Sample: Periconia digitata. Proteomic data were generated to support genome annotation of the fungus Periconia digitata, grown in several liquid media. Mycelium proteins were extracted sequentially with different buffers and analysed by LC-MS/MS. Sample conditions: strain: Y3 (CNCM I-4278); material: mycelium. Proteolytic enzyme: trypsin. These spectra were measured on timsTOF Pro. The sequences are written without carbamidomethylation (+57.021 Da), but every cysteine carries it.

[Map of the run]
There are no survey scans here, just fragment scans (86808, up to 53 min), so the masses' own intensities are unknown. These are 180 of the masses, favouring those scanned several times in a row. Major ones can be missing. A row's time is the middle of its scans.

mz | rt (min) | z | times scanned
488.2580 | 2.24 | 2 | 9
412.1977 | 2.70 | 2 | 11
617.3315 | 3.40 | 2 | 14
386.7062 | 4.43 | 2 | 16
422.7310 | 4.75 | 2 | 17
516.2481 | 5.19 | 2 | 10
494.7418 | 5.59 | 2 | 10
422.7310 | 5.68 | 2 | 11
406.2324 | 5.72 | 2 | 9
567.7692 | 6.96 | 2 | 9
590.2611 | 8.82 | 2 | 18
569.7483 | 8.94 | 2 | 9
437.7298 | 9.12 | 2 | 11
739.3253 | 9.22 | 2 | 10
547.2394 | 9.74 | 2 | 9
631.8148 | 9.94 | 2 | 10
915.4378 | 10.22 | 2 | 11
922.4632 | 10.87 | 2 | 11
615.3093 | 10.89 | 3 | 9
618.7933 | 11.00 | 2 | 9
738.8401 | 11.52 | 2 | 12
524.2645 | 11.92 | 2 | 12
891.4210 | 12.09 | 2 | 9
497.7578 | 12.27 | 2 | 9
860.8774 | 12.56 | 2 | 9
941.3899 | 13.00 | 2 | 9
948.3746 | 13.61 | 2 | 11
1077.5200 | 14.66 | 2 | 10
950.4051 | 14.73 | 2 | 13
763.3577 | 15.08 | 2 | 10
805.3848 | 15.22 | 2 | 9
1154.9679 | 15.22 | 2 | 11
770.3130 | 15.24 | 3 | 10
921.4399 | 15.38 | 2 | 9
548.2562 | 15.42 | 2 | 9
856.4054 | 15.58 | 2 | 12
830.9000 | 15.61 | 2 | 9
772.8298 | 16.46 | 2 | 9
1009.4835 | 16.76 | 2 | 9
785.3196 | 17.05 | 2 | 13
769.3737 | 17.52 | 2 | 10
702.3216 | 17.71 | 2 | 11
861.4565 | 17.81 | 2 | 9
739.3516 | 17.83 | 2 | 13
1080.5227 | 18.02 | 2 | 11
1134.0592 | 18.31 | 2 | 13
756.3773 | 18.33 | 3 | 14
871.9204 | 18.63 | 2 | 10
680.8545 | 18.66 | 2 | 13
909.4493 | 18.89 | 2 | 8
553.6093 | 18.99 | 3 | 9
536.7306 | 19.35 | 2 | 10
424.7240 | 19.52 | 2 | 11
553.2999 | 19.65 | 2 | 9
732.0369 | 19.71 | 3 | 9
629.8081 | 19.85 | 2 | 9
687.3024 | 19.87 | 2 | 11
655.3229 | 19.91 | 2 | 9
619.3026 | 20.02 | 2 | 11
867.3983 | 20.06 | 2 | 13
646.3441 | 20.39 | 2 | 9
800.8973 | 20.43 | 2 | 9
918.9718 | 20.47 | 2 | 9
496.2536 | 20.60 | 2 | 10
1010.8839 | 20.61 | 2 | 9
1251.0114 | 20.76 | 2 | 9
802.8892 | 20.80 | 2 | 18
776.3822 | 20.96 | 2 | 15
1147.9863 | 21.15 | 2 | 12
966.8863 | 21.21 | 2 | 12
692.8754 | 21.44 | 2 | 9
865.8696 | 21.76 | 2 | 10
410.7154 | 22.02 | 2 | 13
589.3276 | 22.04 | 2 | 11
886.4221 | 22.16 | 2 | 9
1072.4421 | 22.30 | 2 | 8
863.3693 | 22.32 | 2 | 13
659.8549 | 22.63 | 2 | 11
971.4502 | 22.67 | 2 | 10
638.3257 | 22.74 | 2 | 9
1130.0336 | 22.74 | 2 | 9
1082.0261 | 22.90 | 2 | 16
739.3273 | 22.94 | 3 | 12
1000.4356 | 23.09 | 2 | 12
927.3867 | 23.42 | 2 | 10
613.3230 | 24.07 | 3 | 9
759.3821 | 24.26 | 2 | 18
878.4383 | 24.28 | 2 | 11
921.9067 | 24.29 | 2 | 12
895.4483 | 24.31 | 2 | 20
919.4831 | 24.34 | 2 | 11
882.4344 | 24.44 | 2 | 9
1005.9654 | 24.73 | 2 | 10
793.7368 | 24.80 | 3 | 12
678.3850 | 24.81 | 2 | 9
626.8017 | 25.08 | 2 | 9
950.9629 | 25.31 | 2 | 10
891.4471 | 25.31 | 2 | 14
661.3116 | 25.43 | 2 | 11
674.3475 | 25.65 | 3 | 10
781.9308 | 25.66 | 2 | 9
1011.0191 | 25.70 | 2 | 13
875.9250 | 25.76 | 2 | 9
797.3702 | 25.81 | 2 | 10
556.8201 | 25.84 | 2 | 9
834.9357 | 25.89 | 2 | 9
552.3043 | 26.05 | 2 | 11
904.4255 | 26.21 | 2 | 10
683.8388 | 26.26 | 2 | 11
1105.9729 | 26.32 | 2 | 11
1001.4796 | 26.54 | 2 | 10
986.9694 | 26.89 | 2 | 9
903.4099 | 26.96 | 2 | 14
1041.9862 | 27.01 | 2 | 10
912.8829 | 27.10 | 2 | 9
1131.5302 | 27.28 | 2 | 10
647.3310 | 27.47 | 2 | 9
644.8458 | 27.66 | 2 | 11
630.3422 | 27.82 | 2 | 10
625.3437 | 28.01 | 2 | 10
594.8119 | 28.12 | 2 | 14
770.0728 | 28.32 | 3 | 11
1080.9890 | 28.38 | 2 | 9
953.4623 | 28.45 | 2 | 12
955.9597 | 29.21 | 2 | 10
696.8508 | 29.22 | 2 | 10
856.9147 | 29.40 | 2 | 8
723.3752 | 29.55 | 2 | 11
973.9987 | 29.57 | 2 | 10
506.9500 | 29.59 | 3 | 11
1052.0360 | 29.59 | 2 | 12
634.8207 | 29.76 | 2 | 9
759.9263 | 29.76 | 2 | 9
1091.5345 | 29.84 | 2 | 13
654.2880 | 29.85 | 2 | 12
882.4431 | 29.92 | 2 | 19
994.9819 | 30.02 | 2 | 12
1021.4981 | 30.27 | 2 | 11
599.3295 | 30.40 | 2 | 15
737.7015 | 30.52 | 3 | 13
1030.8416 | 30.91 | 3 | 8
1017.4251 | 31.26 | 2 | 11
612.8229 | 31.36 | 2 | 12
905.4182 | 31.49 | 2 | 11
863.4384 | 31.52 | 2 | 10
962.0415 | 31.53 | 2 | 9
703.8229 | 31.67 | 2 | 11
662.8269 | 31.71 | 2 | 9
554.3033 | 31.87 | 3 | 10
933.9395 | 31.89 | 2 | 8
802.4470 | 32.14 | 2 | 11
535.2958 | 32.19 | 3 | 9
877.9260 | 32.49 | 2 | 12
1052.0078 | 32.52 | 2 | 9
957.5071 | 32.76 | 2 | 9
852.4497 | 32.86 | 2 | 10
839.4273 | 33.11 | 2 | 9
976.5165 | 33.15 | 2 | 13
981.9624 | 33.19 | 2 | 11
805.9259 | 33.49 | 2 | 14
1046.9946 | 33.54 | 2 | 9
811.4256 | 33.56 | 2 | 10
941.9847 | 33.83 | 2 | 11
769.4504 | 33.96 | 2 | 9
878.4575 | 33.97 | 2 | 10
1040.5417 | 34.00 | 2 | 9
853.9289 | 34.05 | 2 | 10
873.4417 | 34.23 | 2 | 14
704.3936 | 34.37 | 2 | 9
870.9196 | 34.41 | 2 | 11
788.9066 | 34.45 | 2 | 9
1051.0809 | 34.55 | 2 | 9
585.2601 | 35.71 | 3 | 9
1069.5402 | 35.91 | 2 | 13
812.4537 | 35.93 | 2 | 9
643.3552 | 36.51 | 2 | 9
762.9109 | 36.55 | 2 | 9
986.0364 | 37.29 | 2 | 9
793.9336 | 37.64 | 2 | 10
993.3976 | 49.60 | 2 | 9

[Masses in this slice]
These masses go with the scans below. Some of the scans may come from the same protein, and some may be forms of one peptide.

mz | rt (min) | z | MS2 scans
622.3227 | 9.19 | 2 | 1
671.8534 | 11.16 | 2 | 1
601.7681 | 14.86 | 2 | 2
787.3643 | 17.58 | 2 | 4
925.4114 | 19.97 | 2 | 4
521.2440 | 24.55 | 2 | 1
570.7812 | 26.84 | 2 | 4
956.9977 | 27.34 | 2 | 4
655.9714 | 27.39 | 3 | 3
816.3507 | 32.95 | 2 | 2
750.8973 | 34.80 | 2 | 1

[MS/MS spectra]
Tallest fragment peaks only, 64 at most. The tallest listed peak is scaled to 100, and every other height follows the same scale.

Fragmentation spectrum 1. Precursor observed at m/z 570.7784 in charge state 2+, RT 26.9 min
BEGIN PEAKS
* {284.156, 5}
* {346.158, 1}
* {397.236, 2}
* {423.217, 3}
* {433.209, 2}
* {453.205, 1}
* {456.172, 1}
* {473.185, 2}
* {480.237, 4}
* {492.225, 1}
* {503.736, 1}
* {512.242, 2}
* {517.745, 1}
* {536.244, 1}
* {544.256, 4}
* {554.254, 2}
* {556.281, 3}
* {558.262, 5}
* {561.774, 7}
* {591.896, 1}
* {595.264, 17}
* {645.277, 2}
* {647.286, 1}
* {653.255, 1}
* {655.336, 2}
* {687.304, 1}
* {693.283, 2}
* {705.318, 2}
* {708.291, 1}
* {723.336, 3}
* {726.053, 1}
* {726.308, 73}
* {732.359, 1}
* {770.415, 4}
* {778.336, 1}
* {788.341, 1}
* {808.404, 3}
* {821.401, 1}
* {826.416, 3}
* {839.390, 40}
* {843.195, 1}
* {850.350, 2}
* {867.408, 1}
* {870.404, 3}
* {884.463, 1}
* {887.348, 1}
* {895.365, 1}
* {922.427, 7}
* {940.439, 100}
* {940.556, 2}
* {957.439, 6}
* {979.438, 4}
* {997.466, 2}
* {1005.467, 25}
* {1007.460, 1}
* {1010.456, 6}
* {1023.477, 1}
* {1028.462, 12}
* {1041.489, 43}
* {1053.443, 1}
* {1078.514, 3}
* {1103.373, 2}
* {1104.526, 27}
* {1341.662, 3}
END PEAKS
Marked peaks: 423.22 -> y3 +FEK | 480.24 -> y4 +G | 595.26 -> y5 +D | 726.31 -> y6 +M | 839.39 -> y7 +I | 940.44 -> y8 +T | 1041.49 -> y9 +T | 708.29 -> y6-H2O | 821.40 -> y7-H2O | 922.43 -> y8-H2O | 1023.48 -> y9-H2O | 512.24 -> y9-H2O++ | 284.16 -> b3-H2O | 397.24 -> b4-H2O | 561.77 -> p-H2O++
Top hit: VTTIMDGFEK
Probability correct: 99%

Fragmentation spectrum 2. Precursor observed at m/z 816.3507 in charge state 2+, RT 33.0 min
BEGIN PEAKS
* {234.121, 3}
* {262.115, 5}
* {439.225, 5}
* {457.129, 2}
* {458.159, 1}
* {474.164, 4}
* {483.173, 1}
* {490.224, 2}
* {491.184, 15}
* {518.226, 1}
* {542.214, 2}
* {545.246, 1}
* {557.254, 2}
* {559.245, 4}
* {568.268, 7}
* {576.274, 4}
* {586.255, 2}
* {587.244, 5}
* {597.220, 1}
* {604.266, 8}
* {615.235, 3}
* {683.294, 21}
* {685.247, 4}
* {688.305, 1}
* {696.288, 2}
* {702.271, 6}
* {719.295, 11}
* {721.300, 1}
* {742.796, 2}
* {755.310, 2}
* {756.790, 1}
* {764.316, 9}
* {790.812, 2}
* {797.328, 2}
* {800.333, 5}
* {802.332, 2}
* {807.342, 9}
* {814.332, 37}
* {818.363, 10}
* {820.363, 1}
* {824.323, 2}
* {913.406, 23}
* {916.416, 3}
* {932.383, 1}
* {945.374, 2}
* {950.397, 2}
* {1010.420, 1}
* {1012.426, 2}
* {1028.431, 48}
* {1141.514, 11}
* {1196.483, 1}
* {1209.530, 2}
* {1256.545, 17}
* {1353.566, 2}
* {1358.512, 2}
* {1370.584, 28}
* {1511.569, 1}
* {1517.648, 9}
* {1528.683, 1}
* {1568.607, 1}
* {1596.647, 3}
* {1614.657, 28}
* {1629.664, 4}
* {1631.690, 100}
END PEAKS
Marked peaks: 439.23 -> y3 +YTR | 568.27 -> y4 +E | 683.29 -> y5 +D | 814.33 -> y6 +M | 913.41 -> y7 +V | 1028.43 -> y8 +D | 1141.51 -> y9 +L | 1256.55 -> y10 +D | 1370.58 -> y11 +N | 1517.65 -> y12 +F | 262.12 -> b2 +NF | 491.18 -> b4 +ND | 604.27 -> b5 +L | 719.30 -> b6 +D | 818.36 -> b7 +V | 1010.42 -> y8-H2O | 1353.57 -> y11-NH3 | 474.16 -> b4-NH3 | 586.26 -> b5-H2O | 587.24 -> b5-NH3 | 702.27 -> b6-NH3 | 932.38 -> b8-NH3 | 234.12 -> a2 | 576.27 -> a5 | 807.34 -> p-H2O++ | 1631.69 -> p | 490.22 -> int FNDL
Top hit: NFNDLDVMDEYTR
Probability correct: 99%

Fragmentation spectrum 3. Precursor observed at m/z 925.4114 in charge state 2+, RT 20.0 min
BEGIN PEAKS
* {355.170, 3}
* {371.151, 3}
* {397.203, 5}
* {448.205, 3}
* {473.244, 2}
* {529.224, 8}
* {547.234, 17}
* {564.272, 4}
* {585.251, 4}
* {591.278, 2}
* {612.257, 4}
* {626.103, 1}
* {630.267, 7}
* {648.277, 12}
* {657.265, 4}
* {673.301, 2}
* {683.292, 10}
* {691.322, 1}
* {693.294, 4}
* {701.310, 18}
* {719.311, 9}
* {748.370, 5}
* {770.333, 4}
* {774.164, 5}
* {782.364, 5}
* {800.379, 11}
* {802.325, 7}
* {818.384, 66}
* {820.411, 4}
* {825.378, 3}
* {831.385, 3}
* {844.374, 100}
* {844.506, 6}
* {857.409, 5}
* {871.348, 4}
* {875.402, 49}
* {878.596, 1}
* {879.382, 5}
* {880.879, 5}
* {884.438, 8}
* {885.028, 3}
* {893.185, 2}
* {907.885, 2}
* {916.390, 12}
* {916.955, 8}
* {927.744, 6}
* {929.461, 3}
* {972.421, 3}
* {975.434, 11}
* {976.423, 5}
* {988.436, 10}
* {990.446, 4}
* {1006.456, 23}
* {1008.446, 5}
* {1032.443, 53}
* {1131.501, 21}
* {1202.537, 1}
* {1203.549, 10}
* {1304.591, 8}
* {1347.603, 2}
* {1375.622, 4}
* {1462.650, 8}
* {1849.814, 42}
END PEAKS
Marked peaks: 844.37 -> y7 | 975.43 -> y8 +M | 1032.44 -> y9 +G | 1131.50 -> y10 +V | 1202.54 -> y11 +A | 825.38 -> y16++ | 547.23 -> b6 | 648.28 -> b7 +T | 719.31 -> b8 +A | 818.38 -> b9 +V | 875.40 -> b10 +G | 1006.46 -> b11 +M | 371.15 -> b4-H2O | 529.22 -> b6-H2O | 630.27 -> b7-H2O | 701.31 -> b8-H2O | 800.38 -> b9-H2O | 857.41 -> b10-H2O | 988.44 -> b11-H2O | 691.32 -> a8 | 916.39 -> p-H2O++ | 1849.81 -> p
Top hit: EATSSATAVGMPQDDVDR
Probability correct: 90%

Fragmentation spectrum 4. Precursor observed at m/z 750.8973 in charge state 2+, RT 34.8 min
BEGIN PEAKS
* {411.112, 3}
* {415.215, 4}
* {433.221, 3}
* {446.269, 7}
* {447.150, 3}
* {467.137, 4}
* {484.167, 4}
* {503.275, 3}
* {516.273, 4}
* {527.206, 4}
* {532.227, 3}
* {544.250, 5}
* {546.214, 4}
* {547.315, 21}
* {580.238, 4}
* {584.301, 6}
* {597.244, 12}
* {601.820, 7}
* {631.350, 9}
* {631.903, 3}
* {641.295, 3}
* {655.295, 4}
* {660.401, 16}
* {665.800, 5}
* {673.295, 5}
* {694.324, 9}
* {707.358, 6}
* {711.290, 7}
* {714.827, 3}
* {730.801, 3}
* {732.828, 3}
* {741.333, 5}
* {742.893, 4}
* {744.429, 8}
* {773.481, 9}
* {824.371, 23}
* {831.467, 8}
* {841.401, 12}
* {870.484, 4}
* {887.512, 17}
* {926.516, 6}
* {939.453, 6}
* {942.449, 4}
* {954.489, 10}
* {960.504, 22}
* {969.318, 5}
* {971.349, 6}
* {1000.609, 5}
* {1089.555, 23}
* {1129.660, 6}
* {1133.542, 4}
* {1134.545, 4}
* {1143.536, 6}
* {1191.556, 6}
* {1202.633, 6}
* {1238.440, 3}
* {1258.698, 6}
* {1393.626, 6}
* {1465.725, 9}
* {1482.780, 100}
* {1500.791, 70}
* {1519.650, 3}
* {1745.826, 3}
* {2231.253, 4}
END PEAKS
Marked peaks: 446.27 -> y4 | 547.32 -> y5 +T | 660.40 -> y6 +L | 773.48 -> y7 +L | 1000.61 -> y9 +LN | 1129.66 -> y10 +E | 1258.70 -> y11 +E | 841.40 -> b7 | 954.49 -> b8 +L | 484.17 -> b4-NH3 | 597.24 -> b5-NH3 | 711.29 -> b6-NH3 | 824.37 -> b7-NH3 | 1500.79 -> p
Top hit: QNEELNLLTLASR
Probability correct: 99%

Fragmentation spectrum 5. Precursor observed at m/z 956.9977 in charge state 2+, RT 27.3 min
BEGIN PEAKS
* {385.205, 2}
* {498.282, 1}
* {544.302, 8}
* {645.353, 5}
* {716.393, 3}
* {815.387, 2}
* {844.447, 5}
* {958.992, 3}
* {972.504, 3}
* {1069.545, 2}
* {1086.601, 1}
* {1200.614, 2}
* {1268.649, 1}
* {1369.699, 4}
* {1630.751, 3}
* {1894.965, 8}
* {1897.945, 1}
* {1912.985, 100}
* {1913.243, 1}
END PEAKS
Marked peaks: 544.30 -> y5 | 645.35 -> y6 +T | 716.39 -> y7 +A | 844.45 -> y8 +Q | 972.50 -> y9 +Q | 1200.61 -> y11 +DL | 385.21 -> b4 | 1069.55 -> b10 | 1268.65 -> b12 +QA | 1369.70 -> b13 +T | 1912.99 -> p
Top hit: VGVELSQDLQQATPAQTK
Probability correct: 90%

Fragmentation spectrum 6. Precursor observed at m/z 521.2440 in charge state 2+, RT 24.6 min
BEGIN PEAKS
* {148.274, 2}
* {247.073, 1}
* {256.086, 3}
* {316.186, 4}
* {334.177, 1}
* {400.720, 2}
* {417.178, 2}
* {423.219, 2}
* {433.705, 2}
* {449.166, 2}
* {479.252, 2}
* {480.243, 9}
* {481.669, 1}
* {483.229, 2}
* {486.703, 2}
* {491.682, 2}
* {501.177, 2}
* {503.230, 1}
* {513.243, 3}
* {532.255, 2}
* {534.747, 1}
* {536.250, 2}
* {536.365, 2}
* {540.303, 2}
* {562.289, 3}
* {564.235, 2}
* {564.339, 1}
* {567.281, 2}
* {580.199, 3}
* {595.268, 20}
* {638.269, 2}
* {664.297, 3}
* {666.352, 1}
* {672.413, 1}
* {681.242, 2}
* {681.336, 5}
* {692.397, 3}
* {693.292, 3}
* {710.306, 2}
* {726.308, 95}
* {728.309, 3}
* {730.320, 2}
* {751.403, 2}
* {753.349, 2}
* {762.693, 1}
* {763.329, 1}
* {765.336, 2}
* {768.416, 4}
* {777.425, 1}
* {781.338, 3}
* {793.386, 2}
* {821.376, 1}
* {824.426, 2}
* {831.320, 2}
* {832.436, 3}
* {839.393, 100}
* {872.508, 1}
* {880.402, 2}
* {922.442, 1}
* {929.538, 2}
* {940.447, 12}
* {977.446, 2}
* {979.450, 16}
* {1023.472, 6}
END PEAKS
Relative to scan 1, this peptide measures about 99.07 Da lighter. Shared peaks include that scan's y3, y4, y5, y6, y7 and y8.
Marked peaks: 423.22 -> y3 +FEK | 480.24 -> y4 +G | 595.27 -> y5 +D | 726.31 -> y6 +M | 839.39 -> y7 +I | 940.45 -> y8 +T | 316.19 -> b3 +TTI | 821.38 -> y7-H2O | 922.44 -> y8-H2O | 247.07 -> int MD | 417.18 -> int IMDG | 449.17 -> int DGFE
Top hit: TTIMDGFEK
Probability correct: 99%

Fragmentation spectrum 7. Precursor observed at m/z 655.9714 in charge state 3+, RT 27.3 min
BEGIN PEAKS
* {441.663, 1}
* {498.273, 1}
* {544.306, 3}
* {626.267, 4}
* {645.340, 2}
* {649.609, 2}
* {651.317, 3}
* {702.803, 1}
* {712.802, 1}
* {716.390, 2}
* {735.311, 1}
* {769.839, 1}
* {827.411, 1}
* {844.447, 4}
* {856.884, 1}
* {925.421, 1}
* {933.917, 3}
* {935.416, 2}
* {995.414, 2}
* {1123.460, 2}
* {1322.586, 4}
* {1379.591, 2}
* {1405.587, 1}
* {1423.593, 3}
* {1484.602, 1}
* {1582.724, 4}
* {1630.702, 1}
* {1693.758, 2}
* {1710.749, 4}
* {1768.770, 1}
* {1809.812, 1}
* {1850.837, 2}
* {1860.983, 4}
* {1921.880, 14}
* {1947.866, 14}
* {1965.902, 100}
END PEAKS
Marked peaks: 544.31 -> y5 | 716.39 -> y7 +AT | 844.45 -> y8 +Q | 1710.75 -> y15 | 1809.81 -> y16 +V | 933.92 -> y17++ +G | 1965.90 -> p
Top hit: VGVELSQDLQQATPAQTK + an iron(III) ion in place of three protons (+52.911 Da) (site open)
Probability correct: 40%

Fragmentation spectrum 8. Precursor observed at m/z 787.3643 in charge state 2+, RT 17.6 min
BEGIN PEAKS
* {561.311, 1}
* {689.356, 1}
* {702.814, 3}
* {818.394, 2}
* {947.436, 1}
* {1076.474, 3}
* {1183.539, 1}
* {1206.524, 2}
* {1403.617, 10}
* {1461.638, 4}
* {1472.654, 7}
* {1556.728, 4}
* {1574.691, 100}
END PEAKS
Marked peaks: 689.36 -> y6 | 818.39 -> y7 +E | 947.44 -> y8 +E | 1076.47 -> y9 +E | 1403.62 -> y12 +PTE | 1183.54 -> b11
Top hit: IGPTEEEEQGLSER
Probability correct: 90%

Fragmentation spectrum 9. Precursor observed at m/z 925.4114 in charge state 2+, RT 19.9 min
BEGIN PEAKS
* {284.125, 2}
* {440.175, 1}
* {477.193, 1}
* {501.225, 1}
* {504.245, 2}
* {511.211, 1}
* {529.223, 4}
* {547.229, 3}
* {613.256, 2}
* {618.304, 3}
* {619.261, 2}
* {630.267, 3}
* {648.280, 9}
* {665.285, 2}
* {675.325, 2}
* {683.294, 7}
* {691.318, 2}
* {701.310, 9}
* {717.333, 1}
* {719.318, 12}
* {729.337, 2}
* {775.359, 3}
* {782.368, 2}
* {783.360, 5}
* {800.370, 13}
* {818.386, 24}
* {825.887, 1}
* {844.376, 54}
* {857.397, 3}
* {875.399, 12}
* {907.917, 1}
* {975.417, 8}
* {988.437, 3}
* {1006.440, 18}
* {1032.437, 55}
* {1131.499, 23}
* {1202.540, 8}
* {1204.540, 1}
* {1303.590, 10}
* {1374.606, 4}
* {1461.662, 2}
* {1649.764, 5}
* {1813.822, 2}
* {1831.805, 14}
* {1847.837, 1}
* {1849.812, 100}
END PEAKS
Same precursor as scan 3 and at about the same time. Recurring here: scan 3's b9, b10, b11, y7, y8, y9, y10 and y11.
Marked peaks: 504.25 -> y4 | 619.26 -> y5 +D | 844.38 -> y7 +PQ | 975.42 -> y8 +M | 1032.44 -> y9 +G | 1131.50 -> y10 +V | 1202.54 -> y11 +A | 1303.59 -> y12 +T | 1374.61 -> y13 +A | 1461.66 -> y14 +S | 1649.76 -> y16 +TS | 547.23 -> b6 | 648.28 -> b7 +T | 719.32 -> b8 +A | 818.39 -> b9 +V | 875.40 -> b10 +G | 1006.44 -> b11 +M | 284.13 -> b3-H2O | 529.22 -> b6-H2O | 630.27 -> b7-H2O | 701.31 -> b8-H2O | 800.37 -> b9-H2O | 857.40 -> b10-H2O | 988.44 -> b11-H2O | 691.32 -> a8 | 1849.81 -> p
Top hit: EATSSATAVGMPQDDVDR
Probability correct: 99%

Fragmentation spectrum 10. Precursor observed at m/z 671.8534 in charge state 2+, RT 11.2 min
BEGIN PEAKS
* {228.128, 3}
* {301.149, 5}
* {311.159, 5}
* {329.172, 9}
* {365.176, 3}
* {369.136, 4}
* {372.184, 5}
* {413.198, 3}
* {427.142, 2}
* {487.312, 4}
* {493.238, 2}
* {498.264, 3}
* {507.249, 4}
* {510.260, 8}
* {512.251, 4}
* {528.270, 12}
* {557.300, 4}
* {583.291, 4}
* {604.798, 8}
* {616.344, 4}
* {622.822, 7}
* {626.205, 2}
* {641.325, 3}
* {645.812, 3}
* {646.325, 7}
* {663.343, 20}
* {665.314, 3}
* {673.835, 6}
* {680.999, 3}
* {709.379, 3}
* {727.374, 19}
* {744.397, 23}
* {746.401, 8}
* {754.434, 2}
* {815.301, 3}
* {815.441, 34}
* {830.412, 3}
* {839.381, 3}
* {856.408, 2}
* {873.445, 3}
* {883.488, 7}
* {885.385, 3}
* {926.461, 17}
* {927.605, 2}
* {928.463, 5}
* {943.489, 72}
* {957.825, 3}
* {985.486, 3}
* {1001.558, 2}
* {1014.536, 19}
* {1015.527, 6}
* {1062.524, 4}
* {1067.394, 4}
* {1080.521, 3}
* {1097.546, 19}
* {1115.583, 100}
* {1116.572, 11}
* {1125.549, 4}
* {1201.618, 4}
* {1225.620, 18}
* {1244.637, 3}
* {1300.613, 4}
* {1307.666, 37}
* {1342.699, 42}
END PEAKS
Marked peaks: 616.34 -> y5 | 744.40 -> y6 +Q | 815.44 -> y7 +A | 943.49 -> y8 +Q | 1014.54 -> y9 +A | 1115.58 -> y10 +T | 528.27 -> b5 | 727.37 -> b7 +AQ | 856.41 -> b8 +E | 1097.55 -> b10 +QL | 926.46 -> y8-NH3 | 1225.62 -> y11-H2O | 510.26 -> b5-H2O | 839.38 -> b8-NH3 | 1080.52 -> b10-NH3 | 663.34 -> p-NH3++ | 1342.70 -> p | 301.15 -> int QTA | 372.18 -> int TAQA
Top hit: VQTAQAQEQLAR
Probability correct: 99%

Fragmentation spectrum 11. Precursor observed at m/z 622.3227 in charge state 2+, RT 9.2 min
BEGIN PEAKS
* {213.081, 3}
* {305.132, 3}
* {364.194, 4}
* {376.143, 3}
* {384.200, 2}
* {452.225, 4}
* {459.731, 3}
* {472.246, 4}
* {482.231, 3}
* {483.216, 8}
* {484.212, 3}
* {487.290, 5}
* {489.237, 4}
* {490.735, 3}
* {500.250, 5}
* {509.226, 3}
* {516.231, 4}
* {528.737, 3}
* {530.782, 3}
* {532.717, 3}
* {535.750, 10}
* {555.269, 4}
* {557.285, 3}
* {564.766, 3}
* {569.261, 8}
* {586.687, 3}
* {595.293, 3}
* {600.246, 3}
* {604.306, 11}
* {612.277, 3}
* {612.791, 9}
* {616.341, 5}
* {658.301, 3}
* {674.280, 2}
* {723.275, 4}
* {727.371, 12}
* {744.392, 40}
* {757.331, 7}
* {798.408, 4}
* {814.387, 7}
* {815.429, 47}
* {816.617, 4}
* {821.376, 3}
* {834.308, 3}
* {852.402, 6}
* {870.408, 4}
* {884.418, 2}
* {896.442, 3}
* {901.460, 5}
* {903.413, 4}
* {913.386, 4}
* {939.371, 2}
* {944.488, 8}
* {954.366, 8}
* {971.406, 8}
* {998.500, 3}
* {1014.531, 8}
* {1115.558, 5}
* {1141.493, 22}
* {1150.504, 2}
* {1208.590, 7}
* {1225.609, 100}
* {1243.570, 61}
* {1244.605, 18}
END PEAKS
Compared with scan 10, the neutral mass is about 99.06 Da lighter. Recurring here: scan 10's y5, y6, y7, y9 and y10. Moved by the same mass: that scan's b8 to 757.33 (b7 here), b10 to 998.50 (b9 here).
Marked peaks: 487.29 -> y4 | 616.34 -> y5 +E | 744.39 -> y6 +Q | 815.43 -> y7 +A | 472.25 -> y8++ +Q | 1014.53 -> y9 +A | 1115.56 -> y10 +T | 500.25 -> b5 | 757.33 -> b7 +QE | 998.50 -> b9 +QL | 727.37 -> y6-NH3 | 364.19 -> y6-NH3++ | 798.41 -> y7-NH3 | 482.23 -> b5-H2O | 483.22 -> b5-NH3
Top hit: QTAQAQEQLAR
Probability correct: 99%

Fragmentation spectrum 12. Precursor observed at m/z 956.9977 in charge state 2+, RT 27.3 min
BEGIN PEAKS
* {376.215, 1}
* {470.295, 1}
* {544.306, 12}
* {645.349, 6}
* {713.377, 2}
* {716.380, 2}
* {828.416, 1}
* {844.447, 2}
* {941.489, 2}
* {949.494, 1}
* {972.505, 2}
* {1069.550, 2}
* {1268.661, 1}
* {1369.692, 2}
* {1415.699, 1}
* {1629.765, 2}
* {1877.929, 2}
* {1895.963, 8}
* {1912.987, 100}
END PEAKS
The same precursor as scan 5 and at about the same time. Shared peaks include scan 5's b10, b12, b13, y5, y6, y7, y8 and y9.
Marked peaks: 376.22 -> y3 +QTK | 544.31 -> y5 +PA | 645.35 -> y6 +T | 716.38 -> y7 +A | 844.45 -> y8 +Q | 972.51 -> y9 +Q | 1415.70 -> y13 | 713.38 -> b7 | 828.42 -> b8 +D | 941.49 -> b9 +L | 1069.55 -> b10 +Q | 1268.66 -> b12 +QA | 1369.69 -> b13 +T | 1912.99 -> p
Top hit: VGVELSQDLQQATPAQTK
Probability correct: 99%

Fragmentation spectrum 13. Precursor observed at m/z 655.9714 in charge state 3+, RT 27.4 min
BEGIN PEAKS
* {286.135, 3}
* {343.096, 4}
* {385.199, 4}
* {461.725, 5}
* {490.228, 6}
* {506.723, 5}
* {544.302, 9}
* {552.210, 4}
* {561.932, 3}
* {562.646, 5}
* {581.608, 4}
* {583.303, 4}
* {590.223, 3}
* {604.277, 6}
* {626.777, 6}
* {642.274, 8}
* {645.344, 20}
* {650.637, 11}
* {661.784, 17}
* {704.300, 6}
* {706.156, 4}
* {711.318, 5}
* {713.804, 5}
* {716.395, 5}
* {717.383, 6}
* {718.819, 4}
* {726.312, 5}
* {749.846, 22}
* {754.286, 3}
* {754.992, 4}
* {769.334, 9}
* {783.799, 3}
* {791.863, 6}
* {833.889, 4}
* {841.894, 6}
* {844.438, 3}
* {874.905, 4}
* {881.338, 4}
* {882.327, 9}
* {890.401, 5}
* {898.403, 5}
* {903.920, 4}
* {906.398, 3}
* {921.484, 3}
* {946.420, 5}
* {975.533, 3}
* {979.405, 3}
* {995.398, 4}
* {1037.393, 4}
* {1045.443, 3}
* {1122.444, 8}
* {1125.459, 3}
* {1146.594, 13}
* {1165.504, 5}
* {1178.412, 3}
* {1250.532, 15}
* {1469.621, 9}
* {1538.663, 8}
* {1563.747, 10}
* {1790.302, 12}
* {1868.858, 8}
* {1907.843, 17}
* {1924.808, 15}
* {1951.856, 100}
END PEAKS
Marked peaks: 544.30 -> y5 | 645.34 -> y6 +T | 716.40 -> y7 +A | 844.44 -> y8 +Q | 881.34 -> b8 | 1122.44 -> b10 +LQ | 1250.53 -> b11 +Q
Top hit: VGVELSQDLQQATPAQTK, carrying an iron(III) ion in place of three protons (+52.911 Da) at an undetermined site
Probability correct: 40%

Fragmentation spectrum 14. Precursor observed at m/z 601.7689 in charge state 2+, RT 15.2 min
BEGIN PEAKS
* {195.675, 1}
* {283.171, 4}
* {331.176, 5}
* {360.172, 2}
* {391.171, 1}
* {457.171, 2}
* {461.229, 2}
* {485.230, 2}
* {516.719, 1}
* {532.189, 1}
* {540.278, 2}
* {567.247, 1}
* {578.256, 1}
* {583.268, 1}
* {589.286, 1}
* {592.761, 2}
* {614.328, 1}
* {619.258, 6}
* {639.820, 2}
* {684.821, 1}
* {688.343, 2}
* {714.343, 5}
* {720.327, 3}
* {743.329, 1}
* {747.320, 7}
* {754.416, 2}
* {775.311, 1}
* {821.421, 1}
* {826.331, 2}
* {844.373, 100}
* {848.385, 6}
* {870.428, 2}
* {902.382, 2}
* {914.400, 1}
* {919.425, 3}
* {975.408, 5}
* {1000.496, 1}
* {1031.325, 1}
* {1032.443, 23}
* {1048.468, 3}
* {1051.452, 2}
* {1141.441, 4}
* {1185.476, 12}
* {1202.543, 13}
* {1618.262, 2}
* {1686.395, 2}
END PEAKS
Against scan 9, this peptide measures about 647.28 Da lighter. The peaks in common include that scan's y5, y7, y8 and y9.
Marked peaks: 619.26 -> y5 | 747.32 -> y6 +Q | 844.37 -> y7 +P | 975.41 -> y8 +M | 1032.44 -> y9 +G | 516.72 -> y9++ | 567.25 -> b6-NH3 | 592.76 -> p-H2O++ | 1202.54 -> p
Top hit: AVGMPQDDVDR
Probability correct: 99%

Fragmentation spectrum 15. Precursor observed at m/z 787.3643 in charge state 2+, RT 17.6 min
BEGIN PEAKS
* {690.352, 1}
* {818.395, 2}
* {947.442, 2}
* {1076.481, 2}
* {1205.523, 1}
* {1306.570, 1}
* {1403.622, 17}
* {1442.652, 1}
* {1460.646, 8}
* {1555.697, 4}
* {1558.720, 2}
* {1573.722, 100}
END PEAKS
The same precursor as scan 8 and at about the same time. Shared peaks include scan 8's y7, y8, y9 and y12.
Marked peaks: 818.40 -> y7 | 947.44 -> y8 +E | 1076.48 -> y9 +E | 1205.52 -> y10 +E | 1306.57 -> y11 +T | 1403.62 -> y12 +P | 1460.65 -> y13 +G | 1573.72 -> p
Top hit: IGPTEEEEQGLSER
Probability correct: 99%

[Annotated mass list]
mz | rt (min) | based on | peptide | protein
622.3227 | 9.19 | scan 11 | QTAQAQEQLAR | Uncharacterized protein (A0A9W4XQI3)
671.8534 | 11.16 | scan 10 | VQTAQAQEQLAR | Uncharacterized protein (A0A9W4XQI3)
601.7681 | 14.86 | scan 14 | AVGMPQDDVDR | Uncharacterized protein (A0A9W4XQI3)
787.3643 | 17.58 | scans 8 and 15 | IGPTEEEEQGLSER | Uncharacterized protein (A0A9W4XQI3)
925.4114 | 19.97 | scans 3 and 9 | EATSSATAVGMPQDDVDR | Uncharacterized protein (A0A9W4XQI3)
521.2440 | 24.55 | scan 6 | TTIMDGFEK | Uncharacterized protein (A0A9W4XQI3)
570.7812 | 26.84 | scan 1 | VTTIMDGFEK | Uncharacterized protein (A0A9W4XQI3)
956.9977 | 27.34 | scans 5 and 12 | VGVELSQDLQQATPAQTK | Uncharacterized protein (A0A9W4XQI3)
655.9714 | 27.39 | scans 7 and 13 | VGVELSQDLQQATPAQTK with an iron(III) ion in place of three protons (+52.911 Da) (unlocalised) (only a guess) | Uncharacterized protein (A0A9W4XQI3), if the peptide is right
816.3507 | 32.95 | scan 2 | NFNDLDVMDEYTR | Uncharacterized protein (A0A9W4XQI3)
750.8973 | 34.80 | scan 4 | QNEELNLLTLASR | Uncharacterized protein (A0A9W4XQI3)

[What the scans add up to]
- Scans 1, 2, 3, 4, 5, 6, 8, 9, 10, 11, 12, 14 and 15: 10 peptides of Uncharacterized protein (PDIGIT_LOCUS13744, A0A9W4XQI3). These scans cover residues 24-36, 44-55, 76-116 and 125-156 of its 162 residues. Scans 7 and 13 may belong here too.